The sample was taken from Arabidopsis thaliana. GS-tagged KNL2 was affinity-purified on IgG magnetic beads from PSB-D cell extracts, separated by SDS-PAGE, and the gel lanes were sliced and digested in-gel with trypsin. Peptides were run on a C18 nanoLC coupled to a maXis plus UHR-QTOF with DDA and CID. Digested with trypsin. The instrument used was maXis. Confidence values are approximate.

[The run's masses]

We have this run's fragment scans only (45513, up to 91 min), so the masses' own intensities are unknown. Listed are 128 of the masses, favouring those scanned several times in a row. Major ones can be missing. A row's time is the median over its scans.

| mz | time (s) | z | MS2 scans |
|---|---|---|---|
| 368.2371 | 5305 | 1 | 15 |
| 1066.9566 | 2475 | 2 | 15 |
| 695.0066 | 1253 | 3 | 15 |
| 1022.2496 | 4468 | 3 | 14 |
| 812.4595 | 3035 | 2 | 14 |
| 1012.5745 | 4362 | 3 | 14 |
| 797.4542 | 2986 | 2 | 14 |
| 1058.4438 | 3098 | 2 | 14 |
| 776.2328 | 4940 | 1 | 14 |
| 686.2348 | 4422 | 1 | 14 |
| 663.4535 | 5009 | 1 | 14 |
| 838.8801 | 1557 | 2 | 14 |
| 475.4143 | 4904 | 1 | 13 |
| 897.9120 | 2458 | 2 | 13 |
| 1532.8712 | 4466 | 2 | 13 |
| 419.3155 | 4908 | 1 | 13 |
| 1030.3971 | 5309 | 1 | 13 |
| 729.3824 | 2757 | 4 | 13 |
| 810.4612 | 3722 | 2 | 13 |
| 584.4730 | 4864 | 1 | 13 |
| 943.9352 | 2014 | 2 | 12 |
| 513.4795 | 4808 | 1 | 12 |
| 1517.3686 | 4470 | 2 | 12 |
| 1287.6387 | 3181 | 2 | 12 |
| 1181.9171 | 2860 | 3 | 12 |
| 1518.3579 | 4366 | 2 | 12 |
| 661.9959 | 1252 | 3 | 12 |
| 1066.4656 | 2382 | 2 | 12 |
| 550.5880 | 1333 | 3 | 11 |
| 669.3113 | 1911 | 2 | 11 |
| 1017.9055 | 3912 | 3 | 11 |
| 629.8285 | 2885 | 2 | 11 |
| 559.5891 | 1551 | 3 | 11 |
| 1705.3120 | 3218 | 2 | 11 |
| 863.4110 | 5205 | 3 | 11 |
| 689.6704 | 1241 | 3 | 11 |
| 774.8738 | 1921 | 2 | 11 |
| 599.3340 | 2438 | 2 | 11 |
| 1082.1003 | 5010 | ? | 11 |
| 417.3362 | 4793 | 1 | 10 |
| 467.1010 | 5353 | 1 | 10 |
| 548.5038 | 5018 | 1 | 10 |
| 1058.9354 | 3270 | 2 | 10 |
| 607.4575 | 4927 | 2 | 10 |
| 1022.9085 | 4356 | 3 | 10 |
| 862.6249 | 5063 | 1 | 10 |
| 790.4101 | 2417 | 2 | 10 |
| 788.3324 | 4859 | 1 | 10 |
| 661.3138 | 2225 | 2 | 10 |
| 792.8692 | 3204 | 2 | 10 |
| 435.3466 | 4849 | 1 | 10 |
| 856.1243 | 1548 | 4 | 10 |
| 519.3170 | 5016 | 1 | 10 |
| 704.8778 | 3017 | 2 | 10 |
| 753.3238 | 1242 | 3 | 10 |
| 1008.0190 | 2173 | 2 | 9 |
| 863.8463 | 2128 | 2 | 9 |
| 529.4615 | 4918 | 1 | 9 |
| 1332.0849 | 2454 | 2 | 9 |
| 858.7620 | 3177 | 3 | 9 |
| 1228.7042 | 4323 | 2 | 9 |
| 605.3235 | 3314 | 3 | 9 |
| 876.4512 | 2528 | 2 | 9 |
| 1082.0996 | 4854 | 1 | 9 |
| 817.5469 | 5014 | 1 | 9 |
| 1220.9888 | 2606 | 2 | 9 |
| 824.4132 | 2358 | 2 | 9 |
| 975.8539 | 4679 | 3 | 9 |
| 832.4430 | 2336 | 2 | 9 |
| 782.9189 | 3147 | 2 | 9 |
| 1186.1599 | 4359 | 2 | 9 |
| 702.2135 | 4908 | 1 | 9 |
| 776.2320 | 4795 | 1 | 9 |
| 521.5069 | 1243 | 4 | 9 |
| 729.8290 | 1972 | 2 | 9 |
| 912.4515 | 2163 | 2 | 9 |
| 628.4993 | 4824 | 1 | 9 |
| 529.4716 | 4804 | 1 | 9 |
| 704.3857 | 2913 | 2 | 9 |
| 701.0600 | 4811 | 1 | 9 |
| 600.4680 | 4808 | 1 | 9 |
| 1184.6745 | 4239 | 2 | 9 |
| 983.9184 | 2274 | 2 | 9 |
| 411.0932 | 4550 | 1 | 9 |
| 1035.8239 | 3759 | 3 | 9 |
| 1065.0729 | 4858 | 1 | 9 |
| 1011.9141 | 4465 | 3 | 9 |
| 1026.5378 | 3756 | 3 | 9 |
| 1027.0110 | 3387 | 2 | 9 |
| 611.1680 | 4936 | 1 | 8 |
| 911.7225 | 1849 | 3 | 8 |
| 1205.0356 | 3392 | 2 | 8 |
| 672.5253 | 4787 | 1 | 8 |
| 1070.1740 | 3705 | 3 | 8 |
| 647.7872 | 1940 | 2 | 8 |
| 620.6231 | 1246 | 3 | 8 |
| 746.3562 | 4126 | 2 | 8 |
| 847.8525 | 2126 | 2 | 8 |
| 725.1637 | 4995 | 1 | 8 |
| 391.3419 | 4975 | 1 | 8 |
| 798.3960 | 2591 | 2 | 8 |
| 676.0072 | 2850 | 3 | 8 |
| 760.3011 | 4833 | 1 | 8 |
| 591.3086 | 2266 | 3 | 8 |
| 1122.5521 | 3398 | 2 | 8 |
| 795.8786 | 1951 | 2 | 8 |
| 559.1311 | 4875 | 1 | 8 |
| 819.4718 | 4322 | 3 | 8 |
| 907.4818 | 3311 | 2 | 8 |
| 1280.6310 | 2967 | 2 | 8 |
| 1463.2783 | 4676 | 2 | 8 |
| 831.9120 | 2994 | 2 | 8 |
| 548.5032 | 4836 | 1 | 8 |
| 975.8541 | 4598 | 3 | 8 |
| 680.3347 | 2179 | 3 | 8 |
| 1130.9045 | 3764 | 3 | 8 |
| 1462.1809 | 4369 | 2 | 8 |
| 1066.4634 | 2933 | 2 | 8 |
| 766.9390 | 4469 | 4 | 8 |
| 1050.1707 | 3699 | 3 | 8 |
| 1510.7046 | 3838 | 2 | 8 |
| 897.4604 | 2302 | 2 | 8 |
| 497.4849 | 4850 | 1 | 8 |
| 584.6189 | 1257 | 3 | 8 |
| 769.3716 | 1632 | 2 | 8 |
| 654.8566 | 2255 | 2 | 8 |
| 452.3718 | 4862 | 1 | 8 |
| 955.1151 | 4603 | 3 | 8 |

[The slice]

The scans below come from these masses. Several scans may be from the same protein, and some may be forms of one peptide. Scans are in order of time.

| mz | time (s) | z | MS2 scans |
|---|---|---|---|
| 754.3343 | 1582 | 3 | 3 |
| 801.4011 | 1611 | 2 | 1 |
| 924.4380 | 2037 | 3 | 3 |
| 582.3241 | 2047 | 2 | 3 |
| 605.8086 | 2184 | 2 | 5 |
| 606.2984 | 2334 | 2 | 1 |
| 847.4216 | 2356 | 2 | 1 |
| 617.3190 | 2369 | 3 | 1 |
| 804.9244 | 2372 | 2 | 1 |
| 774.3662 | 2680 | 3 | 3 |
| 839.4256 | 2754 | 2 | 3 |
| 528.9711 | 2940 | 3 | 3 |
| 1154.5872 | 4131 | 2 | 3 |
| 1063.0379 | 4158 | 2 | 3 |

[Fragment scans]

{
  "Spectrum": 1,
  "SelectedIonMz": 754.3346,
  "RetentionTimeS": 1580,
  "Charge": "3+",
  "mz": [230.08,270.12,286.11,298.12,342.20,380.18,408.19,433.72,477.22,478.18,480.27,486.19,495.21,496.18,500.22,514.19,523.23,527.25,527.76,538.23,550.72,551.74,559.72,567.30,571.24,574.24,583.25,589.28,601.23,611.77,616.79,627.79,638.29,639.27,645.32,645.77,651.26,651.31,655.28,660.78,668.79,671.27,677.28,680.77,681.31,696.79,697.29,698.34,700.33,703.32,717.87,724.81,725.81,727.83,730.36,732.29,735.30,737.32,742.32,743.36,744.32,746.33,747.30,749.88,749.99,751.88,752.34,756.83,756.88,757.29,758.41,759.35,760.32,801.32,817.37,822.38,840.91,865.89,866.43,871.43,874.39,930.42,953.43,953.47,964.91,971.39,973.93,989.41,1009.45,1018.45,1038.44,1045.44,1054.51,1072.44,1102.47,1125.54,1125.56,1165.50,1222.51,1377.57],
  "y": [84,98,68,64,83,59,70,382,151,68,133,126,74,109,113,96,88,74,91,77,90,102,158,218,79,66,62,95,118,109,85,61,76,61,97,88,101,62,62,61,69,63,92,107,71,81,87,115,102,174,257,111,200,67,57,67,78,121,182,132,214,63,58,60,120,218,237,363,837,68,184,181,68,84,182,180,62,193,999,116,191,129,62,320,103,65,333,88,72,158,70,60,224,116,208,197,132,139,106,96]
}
Peak identities: {"b2-17": 298.12, "y8^2": 433.72, "y4": 480.27, "b4-17": 514.19, "y10^2": 527.76, "y5": 567.30, "b5-17": 601.23, "y12^2": 627.79, "y6-17": 681.31, "y6": 698.34, "y7-17": 752.34, "b7-18": 801.32, "y16^2": 822.38, "y17^2": 865.89, "y8": 866.43, "y18^2": 930.42, "y9": 953.47, "y19-18^2": 964.91, "y19^2": 973.93, "b9-18": 989.41, "y10": 1054.51, "y11": 1125.54, "b13-18": 1377.57}
Proposed peptide: QWSESSNSTEATSPAMSPAHR [99%]
Source protein: Coiled-coil domain-containing protein SCD2 (SCD2, Q8RWD5)

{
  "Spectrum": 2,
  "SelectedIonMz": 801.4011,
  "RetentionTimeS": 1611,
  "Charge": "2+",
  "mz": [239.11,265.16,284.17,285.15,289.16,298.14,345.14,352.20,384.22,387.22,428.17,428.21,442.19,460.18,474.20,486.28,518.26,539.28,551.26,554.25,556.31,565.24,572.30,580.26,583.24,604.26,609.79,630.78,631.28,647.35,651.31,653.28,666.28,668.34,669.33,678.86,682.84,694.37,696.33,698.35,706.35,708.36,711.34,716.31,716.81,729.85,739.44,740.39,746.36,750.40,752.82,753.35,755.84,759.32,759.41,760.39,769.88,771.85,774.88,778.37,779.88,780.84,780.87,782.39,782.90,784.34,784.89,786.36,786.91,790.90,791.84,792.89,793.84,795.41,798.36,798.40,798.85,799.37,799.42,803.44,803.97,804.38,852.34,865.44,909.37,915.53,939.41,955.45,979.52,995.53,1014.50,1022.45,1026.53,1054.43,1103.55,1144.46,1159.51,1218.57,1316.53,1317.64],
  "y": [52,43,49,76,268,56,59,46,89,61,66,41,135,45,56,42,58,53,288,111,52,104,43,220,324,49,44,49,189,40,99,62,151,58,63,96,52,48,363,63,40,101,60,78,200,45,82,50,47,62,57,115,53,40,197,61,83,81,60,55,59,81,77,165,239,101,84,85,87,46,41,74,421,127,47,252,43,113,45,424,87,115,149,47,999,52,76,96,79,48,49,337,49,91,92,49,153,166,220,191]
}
Peak identities: {"y2": 284.17, "b3": 285.15, "b4": 384.22, "y11^2": 609.79, "y5": 647.35, "b7-18": 653.28, "b10": 955.45, "y10": 1103.55, "y11": 1218.57, "y12": 1317.64}
Proposed peptide: GQVVDGDNGIVYTHK [90%]
Source protein: Delta-1-pyrroline-5-carboxylate synthase B (P5CSB, P54888)

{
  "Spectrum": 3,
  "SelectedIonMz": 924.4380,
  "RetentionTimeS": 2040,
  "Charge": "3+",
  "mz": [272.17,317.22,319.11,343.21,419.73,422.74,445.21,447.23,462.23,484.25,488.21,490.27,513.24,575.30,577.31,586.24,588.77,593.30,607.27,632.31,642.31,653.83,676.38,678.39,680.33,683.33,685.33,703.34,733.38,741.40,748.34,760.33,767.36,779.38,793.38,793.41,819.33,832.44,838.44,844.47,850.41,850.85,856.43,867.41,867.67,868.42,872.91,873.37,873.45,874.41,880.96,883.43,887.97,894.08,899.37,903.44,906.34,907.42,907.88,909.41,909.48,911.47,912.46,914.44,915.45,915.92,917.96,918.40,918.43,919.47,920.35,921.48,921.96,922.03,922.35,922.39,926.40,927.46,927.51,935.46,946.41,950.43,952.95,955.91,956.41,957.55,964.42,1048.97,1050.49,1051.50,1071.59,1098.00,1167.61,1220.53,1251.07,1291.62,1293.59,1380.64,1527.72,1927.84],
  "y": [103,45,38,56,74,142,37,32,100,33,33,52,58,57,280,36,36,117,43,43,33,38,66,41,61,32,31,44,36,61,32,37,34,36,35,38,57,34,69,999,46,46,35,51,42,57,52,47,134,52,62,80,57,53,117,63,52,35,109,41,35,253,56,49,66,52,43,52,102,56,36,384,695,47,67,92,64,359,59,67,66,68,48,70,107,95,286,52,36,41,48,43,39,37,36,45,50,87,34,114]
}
Peak identities: {"y2": 272.17, "y3": 343.21, "y8^2": 422.74, "y4": 490.27, "b6-18": 575.30, "y5": 577.31, "b6": 593.30, "b13^2": 607.27, "y6": 676.38, "b7": 680.33, "b8": 767.36, "y8": 844.47, "b9-18": 850.41, "b18^2": 850.85, "b9": 868.42, "b19-17^2": 899.37, "b10-18": 907.42, "b19^2": 907.88, "prec-18^3": 918.43, "b20-17^2": 955.91, "b20-17^2+i": 956.41, "y9": 957.55, "b20^2": 964.42, "y10": 1071.59, "b23^2": 1098.00, "y11-18": 1167.61, "b20": 1927.84}
Proposed peptide: HAPSSISSTGSNSSN[+0.9840]GNNNLPAVSFAPR [70%]; or HAPSSISSTGSNSSNGN[+0.9840]NNLPAVSFAPR [10%]; or HAPSSISSTGSNSSNGNN[+0.9840]NLPAVSFAPR [5%]; or another sequence or form [15%]
Too few site-determining ions to place the modification firmly.
Source protein: Coiled-coil domain-containing protein SCD2 (SCD2, Q8RWD5)

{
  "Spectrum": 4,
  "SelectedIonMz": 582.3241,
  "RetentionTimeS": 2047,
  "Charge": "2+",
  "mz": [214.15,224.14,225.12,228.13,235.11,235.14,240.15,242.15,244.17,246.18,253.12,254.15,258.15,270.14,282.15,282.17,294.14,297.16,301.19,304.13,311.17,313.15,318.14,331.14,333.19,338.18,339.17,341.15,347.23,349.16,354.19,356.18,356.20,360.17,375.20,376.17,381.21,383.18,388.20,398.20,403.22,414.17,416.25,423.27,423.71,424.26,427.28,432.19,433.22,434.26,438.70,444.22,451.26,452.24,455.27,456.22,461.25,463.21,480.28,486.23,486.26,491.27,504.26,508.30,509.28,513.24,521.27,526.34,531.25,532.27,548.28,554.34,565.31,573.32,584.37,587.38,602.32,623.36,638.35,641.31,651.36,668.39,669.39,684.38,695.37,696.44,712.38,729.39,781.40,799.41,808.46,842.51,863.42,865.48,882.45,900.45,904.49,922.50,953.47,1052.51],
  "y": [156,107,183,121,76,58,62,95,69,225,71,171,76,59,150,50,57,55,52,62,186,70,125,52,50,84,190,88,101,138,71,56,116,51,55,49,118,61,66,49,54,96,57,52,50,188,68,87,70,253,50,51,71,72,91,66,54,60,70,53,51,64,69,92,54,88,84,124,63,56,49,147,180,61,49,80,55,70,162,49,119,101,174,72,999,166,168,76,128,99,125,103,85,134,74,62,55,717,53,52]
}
Peak identities: {"a2": 214.15, "b2-18": 224.14, "b2-17": 225.12, "internal LGG": 228.13, "internal FS": 235.11, "b2": 242.15, "y2": 246.18, "b3-17": 282.15, "b4-18": 338.18, "b4-17": 339.17, "y3": 347.23, "internal IGGF": 375.20, "y4-18": 416.25, "y4": 434.26, "b6-17": 509.28, "b7-18": 565.31, "prec-18^2": 573.32, "y6": 638.35, "y7": 695.37, "b8-18": 712.38, "b9-18": 799.41, "y8": 808.46, "y9": 865.48, "b10-18": 900.45, "y10-18": 904.49, "y10": 922.50}
Proposed peptide: QLGGIGGFSTVK [99%]
Source protein: Coiled-coil domain-containing protein SCD2 (SCD2, Q8RWD5)

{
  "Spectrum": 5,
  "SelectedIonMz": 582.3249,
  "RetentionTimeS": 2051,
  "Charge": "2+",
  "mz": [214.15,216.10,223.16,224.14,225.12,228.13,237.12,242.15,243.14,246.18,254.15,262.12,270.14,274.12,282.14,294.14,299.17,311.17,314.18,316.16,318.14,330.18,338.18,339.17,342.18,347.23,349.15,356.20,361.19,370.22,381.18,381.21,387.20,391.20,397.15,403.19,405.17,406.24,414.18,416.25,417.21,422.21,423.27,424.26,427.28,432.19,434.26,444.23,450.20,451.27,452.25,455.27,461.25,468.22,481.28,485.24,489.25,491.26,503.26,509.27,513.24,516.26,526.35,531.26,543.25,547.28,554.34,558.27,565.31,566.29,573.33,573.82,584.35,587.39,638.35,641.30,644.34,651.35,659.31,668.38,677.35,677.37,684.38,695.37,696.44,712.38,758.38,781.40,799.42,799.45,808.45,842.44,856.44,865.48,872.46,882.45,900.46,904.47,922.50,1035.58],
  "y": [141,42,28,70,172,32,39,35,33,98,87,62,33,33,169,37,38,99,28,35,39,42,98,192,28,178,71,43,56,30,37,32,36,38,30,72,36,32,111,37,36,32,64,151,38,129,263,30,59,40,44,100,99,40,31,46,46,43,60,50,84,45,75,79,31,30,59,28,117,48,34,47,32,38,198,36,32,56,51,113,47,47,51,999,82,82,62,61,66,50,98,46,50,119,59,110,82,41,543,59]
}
The same precursor as scan 4 and at about the same time. Shared peaks include scan 4's y2, y3, y4, y6, y7, y8, y9 and y10.
Peak identities: {"a2": 214.15, "b2-18": 224.14, "b2-17": 225.12, "internal LGG": 228.13, "b2": 242.15, "y2": 246.18, "internal GGF": 262.12, "b3-17": 282.14, "b3": 299.17, "b4-18": 338.18, "b4-17": 339.17, "y3": 347.23, "internal GGFS": 349.15, "y4-18": 416.25, "y4": 434.26, "b5-18": 451.27, "b5-17": 452.25, "b6-17": 509.27, "b7-18": 565.31, "b7-17": 566.29, "y6": 638.35, "y7": 695.37, "b8-18": 712.38, "b9-18": 799.42, "y8": 808.45, "y9": 865.48, "b10-18": 900.46, "y10": 922.50, "y11": 1035.58}
Proposed peptide: QLGGIGGFSTVK [99%]
Source protein: Coiled-coil domain-containing protein SCD2 (SCD2, Q8RWD5)

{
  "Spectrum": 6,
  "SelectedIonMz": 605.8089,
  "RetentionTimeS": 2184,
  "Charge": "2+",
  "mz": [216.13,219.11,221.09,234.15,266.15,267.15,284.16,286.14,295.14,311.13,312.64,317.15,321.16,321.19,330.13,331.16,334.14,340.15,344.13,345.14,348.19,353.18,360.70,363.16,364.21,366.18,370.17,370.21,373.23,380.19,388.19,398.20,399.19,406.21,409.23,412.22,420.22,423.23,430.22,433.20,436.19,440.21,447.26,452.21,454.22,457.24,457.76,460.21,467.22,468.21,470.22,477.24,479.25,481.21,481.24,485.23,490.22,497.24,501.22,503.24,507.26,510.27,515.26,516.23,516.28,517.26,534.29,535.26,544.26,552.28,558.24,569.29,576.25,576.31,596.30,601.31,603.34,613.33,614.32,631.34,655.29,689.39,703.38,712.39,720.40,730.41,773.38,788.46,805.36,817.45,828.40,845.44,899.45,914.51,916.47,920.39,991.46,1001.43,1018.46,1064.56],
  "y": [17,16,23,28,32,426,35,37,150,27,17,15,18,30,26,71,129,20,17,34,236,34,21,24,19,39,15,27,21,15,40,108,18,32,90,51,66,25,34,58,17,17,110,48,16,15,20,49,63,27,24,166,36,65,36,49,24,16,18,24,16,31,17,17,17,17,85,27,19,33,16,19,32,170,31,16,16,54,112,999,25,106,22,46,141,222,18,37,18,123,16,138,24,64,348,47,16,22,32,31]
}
Peak identities: {"y2-18": 216.13, "internal FA": 219.11, "y2": 234.15, "internal VPS-18": 266.15, "a2": 267.15, "internal VPS": 284.16, "internal ADV": 286.14, "b2": 295.14, "y3-17": 331.16, "internal FAD": 334.14, "y3": 348.19, "b3": 366.18, "internal PSVN": 398.20, "internal DVPS": 399.19, "y8^2": 423.23, "y4": 447.26, "b4": 481.21, "internal PSVNS": 485.23, "y5-18": 516.28, "y5-17": 517.26, "y5": 534.29, "y6-18": 613.33, "y6-17": 614.32, "y6": 631.34, "y7": 730.41, "y8-17": 828.40, "y8": 845.44, "y9-17": 899.45, "y9": 916.47}
Proposed peptide: FFADVPSVNSK [99%]
Source protein: Coiled-coil domain-containing protein SCD2 (SCD2, Q8RWD5)

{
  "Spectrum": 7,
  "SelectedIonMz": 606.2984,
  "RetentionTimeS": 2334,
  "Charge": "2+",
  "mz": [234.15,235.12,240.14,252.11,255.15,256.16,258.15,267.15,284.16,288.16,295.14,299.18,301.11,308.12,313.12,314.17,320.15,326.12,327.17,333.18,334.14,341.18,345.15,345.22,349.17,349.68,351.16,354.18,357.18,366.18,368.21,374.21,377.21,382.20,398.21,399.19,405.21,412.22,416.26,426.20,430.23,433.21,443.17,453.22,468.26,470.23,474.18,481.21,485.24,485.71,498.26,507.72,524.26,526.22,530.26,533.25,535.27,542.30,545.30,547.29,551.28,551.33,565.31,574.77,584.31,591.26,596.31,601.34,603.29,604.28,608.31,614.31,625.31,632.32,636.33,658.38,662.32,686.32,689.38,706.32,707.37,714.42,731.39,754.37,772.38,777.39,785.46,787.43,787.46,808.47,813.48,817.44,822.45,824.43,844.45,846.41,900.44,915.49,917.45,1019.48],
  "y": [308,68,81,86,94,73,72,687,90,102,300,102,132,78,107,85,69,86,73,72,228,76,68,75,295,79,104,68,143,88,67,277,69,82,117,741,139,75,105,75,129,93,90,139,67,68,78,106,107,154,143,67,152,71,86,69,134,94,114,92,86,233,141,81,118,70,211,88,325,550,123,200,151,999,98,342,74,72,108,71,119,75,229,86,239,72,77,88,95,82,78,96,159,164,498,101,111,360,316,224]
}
Against scan 6, the neutral mass is about 0.98 Da heavier. Shared peaks include that scan's b2, b3, b4 and y2. Moved by the same mass: that scan's y3 to 349.17, y5 to 535.27, y6 to 632.32, y7 to 731.39, y8 to 846.41.
Peak identities: {"y2": 234.15, "a2": 267.15, "internal VPS": 284.16, "b2": 295.14, "internal FAD": 334.14, "y3": 349.17, "b3": 366.18, "internal DVPS": 399.19, "y4-18": 430.23, "internal FADV": 433.21, "b4": 481.21, "y10-17^2": 524.26, "y5": 535.27, "y6-18": 614.31, "y6": 632.32, "y7": 731.39, "y8": 846.41, "y9-17": 900.44, "y9": 917.45}
Proposed peptide: FFADVPSVN[+0.9840]SK [99%]
Source protein: Coiled-coil domain-containing protein SCD2 (SCD2, Q8RWD5)

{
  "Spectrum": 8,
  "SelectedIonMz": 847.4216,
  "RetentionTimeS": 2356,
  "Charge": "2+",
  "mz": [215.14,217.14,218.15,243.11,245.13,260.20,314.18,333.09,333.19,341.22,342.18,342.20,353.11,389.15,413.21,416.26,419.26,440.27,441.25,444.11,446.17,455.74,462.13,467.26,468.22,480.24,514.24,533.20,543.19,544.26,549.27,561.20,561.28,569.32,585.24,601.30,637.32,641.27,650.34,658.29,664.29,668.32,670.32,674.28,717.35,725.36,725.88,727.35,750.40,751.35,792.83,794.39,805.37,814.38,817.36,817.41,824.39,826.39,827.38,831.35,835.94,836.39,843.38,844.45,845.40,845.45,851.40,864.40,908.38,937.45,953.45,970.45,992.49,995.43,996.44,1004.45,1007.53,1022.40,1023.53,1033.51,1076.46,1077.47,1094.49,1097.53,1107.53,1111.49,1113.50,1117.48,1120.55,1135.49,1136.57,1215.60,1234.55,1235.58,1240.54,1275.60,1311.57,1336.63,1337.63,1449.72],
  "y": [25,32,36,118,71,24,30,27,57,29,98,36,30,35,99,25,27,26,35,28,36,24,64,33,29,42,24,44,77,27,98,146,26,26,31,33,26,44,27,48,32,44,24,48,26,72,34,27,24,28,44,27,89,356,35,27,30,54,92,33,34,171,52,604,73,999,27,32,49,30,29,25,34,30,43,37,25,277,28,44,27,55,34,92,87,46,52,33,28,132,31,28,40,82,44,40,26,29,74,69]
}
Peak identities: {"a2": 217.14, "b2": 245.13, "y2": 260.20, "b4-18": 441.25, "b5-18": 569.32, "y12^2": 725.36, "b7-17": 814.38, "y7-18": 845.45, "y8": 992.49, "y9": 1107.53, "y10": 1235.58, "y11": 1336.63, "y12": 1449.72}
Proposed peptide: MILTQDEM[+15.9949]EEVVLK [90%]
Source protein: Coiled-coil domain-containing protein SCD2 (SCD2, Q8RWD5)

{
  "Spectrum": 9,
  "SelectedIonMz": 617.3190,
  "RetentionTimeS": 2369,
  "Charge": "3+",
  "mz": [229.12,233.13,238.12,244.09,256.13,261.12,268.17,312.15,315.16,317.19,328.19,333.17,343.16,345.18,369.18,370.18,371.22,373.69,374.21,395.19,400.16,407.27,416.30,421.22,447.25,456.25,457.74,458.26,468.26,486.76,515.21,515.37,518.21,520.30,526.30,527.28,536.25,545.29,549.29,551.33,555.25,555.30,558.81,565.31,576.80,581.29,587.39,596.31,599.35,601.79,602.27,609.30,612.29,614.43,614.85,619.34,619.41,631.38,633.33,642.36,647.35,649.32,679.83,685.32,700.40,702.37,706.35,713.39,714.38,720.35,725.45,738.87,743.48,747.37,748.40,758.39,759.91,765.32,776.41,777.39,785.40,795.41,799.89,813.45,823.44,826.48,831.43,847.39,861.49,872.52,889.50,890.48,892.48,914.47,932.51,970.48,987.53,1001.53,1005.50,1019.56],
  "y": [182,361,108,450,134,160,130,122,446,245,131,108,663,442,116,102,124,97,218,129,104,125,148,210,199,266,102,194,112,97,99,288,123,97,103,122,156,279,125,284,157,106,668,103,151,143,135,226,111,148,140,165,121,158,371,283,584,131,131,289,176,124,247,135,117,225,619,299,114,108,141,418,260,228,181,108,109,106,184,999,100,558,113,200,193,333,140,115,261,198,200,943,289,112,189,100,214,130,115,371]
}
Peak identities: {"a2": 233.13, "b2": 261.12, "b3": 374.21, "y3": 416.30, "y4": 515.37, "y5": 614.43, "y11-17^2": 679.83, "y12^2": 738.87, "y6": 743.48, "y13^2": 795.41, "b7": 847.39, "y7": 872.52}
Proposed peptide: M[+15.9949]ILTQDEMEEVVLKR [90%]
Source protein: Coiled-coil domain-containing protein SCD2 (SCD2, Q8RWD5)

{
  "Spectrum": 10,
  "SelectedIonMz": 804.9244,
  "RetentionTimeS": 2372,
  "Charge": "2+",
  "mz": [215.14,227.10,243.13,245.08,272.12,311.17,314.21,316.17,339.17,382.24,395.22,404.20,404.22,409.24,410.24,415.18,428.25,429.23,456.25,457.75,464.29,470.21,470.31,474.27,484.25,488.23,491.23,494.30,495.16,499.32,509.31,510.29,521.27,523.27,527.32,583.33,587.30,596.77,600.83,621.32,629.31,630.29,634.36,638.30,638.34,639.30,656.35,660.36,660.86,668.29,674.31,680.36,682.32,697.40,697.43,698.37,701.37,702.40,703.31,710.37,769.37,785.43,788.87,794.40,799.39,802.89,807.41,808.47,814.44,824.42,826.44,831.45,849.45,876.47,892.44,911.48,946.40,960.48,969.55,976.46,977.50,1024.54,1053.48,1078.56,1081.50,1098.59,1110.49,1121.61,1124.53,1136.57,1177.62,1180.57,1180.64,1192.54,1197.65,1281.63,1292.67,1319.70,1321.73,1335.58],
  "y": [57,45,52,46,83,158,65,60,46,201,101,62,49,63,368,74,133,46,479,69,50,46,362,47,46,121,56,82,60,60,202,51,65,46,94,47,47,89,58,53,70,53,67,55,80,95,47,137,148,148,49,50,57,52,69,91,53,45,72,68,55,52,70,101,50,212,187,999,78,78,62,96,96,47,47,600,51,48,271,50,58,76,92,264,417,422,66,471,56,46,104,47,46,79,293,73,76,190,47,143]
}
Peak identities: {"b3-18": 272.12, "internal PTPI": 409.24, "y4": 456.25, "b5": 488.23, "y5": 587.30, "y12^2": 660.36, "y12^2+i": 660.86, "b7-18": 680.36, "b7": 698.37, "y7": 814.44, "b9-17": 892.44, "y8": 911.48, "y9": 1024.54, "y10": 1121.61, "b11-17": 1136.57, "y12": 1319.70}
Proposed peptide: STTPTPIPNLMPPSR [99%]
Source protein: Coiled-coil domain-containing protein SCD2 (SCD2, Q8RWD5)

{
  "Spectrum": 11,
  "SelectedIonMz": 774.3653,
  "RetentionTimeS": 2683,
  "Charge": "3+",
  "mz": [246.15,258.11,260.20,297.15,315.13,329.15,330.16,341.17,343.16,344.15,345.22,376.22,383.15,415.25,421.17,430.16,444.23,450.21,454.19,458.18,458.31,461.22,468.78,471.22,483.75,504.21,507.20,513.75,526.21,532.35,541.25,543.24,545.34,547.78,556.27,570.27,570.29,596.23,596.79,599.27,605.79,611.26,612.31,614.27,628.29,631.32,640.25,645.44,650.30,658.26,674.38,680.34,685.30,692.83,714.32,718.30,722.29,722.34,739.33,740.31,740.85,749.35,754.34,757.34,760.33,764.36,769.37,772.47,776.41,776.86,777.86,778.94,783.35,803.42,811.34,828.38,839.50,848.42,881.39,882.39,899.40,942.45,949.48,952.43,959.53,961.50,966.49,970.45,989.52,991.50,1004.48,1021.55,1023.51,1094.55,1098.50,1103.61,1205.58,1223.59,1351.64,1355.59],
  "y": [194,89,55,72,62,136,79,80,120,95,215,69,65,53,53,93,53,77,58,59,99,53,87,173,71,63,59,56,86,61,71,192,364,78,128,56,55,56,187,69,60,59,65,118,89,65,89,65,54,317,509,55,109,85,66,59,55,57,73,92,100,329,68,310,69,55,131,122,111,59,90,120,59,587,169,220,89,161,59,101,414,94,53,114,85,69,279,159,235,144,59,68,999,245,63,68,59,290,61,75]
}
Peak identities: {"y2": 246.15, "b3": 315.13, "internal AQE": 329.15, "internal ESL": 330.16, "internal DLD": 344.15, "y3": 345.22, "internal EAGY": 421.17, "b4": 430.16, "internal NDLD": 458.18, "y4": 458.31, "y8^2": 483.75, "b5-17": 526.21, "b5": 543.24, "y5": 545.34, "y10^2": 547.78, "b6-18": 640.25, "b6": 658.26, "y6": 674.38, "b7-18": 739.33, "b7-17": 740.31, "b7": 757.34, "y7": 803.42, "b8-17": 811.34, "b8": 828.38, "b9-18": 881.39, "b9-17": 882.39, "b9": 899.40, "a10": 942.45, "b10-18": 952.43, "y8": 966.49, "b10": 970.45, "y9": 1023.51, "y10": 1094.55, "b11": 1098.50, "y11-18": 1205.58, "y11": 1223.59, "y12": 1351.64, "b14": 1355.59}
Proposed peptide: AENDLDVAAAQEAGYEESLVAR [99%]
Source protein: Delta-1-pyrroline-5-carboxylate synthase B (P5CSB, P54888)

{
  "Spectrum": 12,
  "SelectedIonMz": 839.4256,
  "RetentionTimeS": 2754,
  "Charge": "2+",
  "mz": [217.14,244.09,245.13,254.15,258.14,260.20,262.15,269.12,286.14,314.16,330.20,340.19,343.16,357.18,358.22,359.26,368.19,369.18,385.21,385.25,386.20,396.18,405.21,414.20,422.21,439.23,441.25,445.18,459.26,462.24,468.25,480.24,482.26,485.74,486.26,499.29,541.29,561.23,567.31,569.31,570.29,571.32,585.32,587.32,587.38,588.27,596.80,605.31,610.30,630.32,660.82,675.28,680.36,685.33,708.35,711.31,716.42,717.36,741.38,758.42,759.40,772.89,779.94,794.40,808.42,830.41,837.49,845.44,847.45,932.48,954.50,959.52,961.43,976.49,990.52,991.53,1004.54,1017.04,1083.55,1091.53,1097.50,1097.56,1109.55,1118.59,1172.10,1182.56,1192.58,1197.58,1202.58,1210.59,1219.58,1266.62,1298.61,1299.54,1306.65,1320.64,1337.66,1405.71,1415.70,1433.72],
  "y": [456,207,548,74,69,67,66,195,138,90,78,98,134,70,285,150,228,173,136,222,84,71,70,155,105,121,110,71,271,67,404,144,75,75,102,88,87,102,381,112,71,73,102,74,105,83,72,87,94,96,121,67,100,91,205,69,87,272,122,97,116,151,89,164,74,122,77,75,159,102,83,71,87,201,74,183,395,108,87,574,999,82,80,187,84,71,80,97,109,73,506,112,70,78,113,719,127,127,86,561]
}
Relative to scan 8, the neutral mass is about 15.99 Da lighter. Shared peaks include that scan's b2 and y2. Moved by the same mass: scan 8's y8 to 976.49, y9 to 1091.53, y10 to 1219.58, y11 to 1320.64, y12 to 1433.72.
Peak identities: {"a2": 217.14, "internal QD": 244.09, "b2": 245.13, "y2": 260.20, "b3": 358.22, "y3": 359.26, "b4-18": 441.25, "b4": 459.26, "y8-17^2": 480.24, "b5-18": 569.31, "b5-17": 570.29, "b5": 587.32, "y5": 587.38, "y10^2": 610.30, "y11^2": 660.82, "y12-18^2": 708.35, "y6": 716.42, "y12^2": 717.36, "prec-18^2": 830.41, "y7": 847.45, "y8": 976.49, "y9": 1091.53, "y10": 1219.58, "y11": 1320.64, "y12-18": 1415.70, "y12": 1433.72}
Proposed peptide: MILTQDEMEEVVLK [99%]
Source protein: Coiled-coil domain-containing protein SCD2 (SCD2, Q8RWD5)

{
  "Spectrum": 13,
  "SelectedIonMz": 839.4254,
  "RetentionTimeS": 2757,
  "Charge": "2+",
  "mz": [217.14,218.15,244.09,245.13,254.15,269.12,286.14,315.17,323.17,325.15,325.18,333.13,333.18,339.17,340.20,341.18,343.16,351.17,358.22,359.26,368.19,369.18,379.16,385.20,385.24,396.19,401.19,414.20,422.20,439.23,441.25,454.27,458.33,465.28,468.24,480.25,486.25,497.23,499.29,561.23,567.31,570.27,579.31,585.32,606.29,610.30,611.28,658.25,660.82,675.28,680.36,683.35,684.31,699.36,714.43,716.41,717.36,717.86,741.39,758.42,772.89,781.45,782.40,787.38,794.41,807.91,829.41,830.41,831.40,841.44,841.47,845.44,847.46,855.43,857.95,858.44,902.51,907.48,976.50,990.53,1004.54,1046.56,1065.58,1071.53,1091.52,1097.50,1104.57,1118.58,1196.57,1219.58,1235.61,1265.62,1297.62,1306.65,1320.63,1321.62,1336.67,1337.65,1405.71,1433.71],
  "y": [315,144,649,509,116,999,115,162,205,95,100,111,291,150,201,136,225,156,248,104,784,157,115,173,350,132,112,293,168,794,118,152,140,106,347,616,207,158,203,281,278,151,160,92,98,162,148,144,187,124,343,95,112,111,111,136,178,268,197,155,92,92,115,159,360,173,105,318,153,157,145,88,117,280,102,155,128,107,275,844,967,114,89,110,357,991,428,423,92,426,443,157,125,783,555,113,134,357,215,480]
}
Same precursor as scan 12 and at about the same time. Shared peaks include scan 12's y8, y9, y10, y10^2, y11, y11^2, y12 and y12^2.
Peak identities: {"a2": 217.14, "b2": 245.13, "b3-18": 340.20, "b3": 358.22, "y3": 359.26, "b4-18": 441.25, "y4": 458.33, "y8-17^2": 480.25, "y10^2": 610.30, "y11^2": 660.82, "y6": 716.41, "y12^2": 717.36, "y12^2+i": 717.86, "prec-18^2": 830.41, "b7": 831.40, "y7": 847.46, "y8": 976.50, "y9": 1091.52, "y10": 1219.58, "y11": 1320.63, "y12": 1433.71}
Proposed peptide: MILTQDEMEEVVLK [99%]
Source protein: Coiled-coil domain-containing protein SCD2 (SCD2, Q8RWD5)

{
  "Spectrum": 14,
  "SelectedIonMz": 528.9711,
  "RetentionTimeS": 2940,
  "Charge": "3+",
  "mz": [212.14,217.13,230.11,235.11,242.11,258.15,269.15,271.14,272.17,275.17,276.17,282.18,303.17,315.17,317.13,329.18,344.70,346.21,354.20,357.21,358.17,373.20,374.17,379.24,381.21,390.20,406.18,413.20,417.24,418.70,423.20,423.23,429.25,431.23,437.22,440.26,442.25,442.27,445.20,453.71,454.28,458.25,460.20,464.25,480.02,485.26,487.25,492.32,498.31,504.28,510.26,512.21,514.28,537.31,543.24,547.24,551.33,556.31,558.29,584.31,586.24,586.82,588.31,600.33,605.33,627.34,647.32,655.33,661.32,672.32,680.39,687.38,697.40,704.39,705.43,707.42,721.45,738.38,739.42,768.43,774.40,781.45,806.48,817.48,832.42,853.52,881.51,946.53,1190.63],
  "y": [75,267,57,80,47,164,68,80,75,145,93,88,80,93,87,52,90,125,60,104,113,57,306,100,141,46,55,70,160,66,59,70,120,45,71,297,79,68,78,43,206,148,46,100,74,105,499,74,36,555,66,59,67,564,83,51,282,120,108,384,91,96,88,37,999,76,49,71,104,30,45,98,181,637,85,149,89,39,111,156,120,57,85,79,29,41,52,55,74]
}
Peak identities: {"y2-17": 258.15, "internal AAQ": 271.14, "y2": 275.17, "b3": 282.18, "y6^2": 303.17, "y3-17": 329.18, "y3": 346.21, "internal PFE": 374.17, "internal APLP": 379.24, "internal FEL": 390.20, "y4": 417.24, "y5-17": 487.25, "b5": 492.32, "y5": 504.28, "internal PLPFE": 584.31, "y11-18^2": 586.82, "y6": 605.33, "y7-17": 687.38, "internal PLPFEL": 697.40, "y7": 704.39, "b7": 768.43, "y8": 817.48, "a8": 853.52, "b8": 881.51, "y9": 946.53, "y11": 1190.63}
Proposed peptide: LAPLPFELVTSAAQK [99%]
Source protein: Coiled-coil domain-containing protein SCD2 (SCD2, Q8RWD5)

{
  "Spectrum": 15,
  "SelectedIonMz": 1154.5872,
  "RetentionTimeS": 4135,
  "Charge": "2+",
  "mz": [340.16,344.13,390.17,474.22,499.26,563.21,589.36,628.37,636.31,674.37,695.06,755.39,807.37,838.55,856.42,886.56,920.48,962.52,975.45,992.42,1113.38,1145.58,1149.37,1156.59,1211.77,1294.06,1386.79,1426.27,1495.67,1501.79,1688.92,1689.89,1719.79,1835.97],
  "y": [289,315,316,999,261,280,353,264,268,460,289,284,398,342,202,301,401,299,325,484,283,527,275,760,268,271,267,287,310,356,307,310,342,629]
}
Peak identities: {"b5": 474.22, "y5": 589.36, "y12-17^2": 628.37, "b7": 807.37, "y8": 886.56, "prec-18^2": 1145.58, "y13": 1386.79, "y14": 1501.79}
Proposed peptide: DSTGIFWDNDSLAALLSLELK [90%]
Source protein: Delta-1-pyrroline-5-carboxylate synthase B (P5CSB, P54888)

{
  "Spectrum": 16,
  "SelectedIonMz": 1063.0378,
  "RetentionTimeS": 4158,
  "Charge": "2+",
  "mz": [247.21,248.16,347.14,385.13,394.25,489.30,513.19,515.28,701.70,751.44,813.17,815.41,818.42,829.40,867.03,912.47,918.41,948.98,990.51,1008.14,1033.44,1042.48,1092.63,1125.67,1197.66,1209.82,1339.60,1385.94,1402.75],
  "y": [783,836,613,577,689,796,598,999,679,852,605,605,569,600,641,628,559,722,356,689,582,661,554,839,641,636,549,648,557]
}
Peak identities: {"y2": 248.16, "y4": 489.30, "y6": 751.44, "b8": 918.41, "y16^2": 948.98, "b9": 1033.44, "y9": 1092.63}
Proposed peptide: DLEQN[+0.9840]GFLDDLIYVLQTK [55%]; or another sequence or form [45%]
Source protein: Delta-1-pyrroline-5-carboxylate synthase B (P5CSB, P54888), if the peptide is right

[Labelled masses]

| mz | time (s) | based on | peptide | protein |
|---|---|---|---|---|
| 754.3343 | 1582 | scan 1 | QWSESSNSTEATSPAMSPAHR | SCD2 |
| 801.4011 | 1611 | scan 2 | GQVVDGDNGIVYTHK | P5CSB |
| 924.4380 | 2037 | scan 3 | HAPSSISSTGSNSSN[+0.9840]GNNNLPAVSFAPR (site uncertain) | SCD2 |
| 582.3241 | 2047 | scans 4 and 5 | QLGGIGGFSTVK | SCD2 |
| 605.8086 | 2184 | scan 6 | FFADVPSVNSK | SCD2 |
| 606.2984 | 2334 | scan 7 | FFADVPSVN[+0.9840]SK | SCD2 |
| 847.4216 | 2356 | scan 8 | MILTQDEM[+15.9949]EEVVLK | SCD2 |
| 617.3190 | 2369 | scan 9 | M[+15.9949]ILTQDEMEEVVLKR | SCD2 |
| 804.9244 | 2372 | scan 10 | STTPTPIPNLMPPSR | SCD2 |
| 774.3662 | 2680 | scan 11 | AENDLDVAAAQEAGYEESLVAR | P5CSB |
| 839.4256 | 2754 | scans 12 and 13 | MILTQDEMEEVVLK | SCD2 |
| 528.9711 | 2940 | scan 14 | LAPLPFELVTSAAQK | SCD2 |
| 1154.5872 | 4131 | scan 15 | DSTGIFWDNDSLAALLSLELK | P5CSB |
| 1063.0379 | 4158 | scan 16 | DLEQN[+0.9840]GFLDDLIYVLQTK (uncertain) | P5CSB, if the peptide is right |

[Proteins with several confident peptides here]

- Scans 1, 3, 4, 5, 6, 7, 8, 9, 10, 12, 13 and 14: 8 peptides of Coiled-coil domain-containing protein SCD2 (SCD2, Q8RWD5). These scans cover residues 14-34, 36-47, 98-125, 159-173, 196-206, 336-350 and 380-394 of its 577 residues.
- Scans 2, 11 and 15: 3 peptides of Delta-1-pyrroline-5-carboxylate synthase B (P5CSB, P54888). These scans cover residues 168-188, 337-358 and 697-711 of its 726 residues. Scan 16 may belong here too.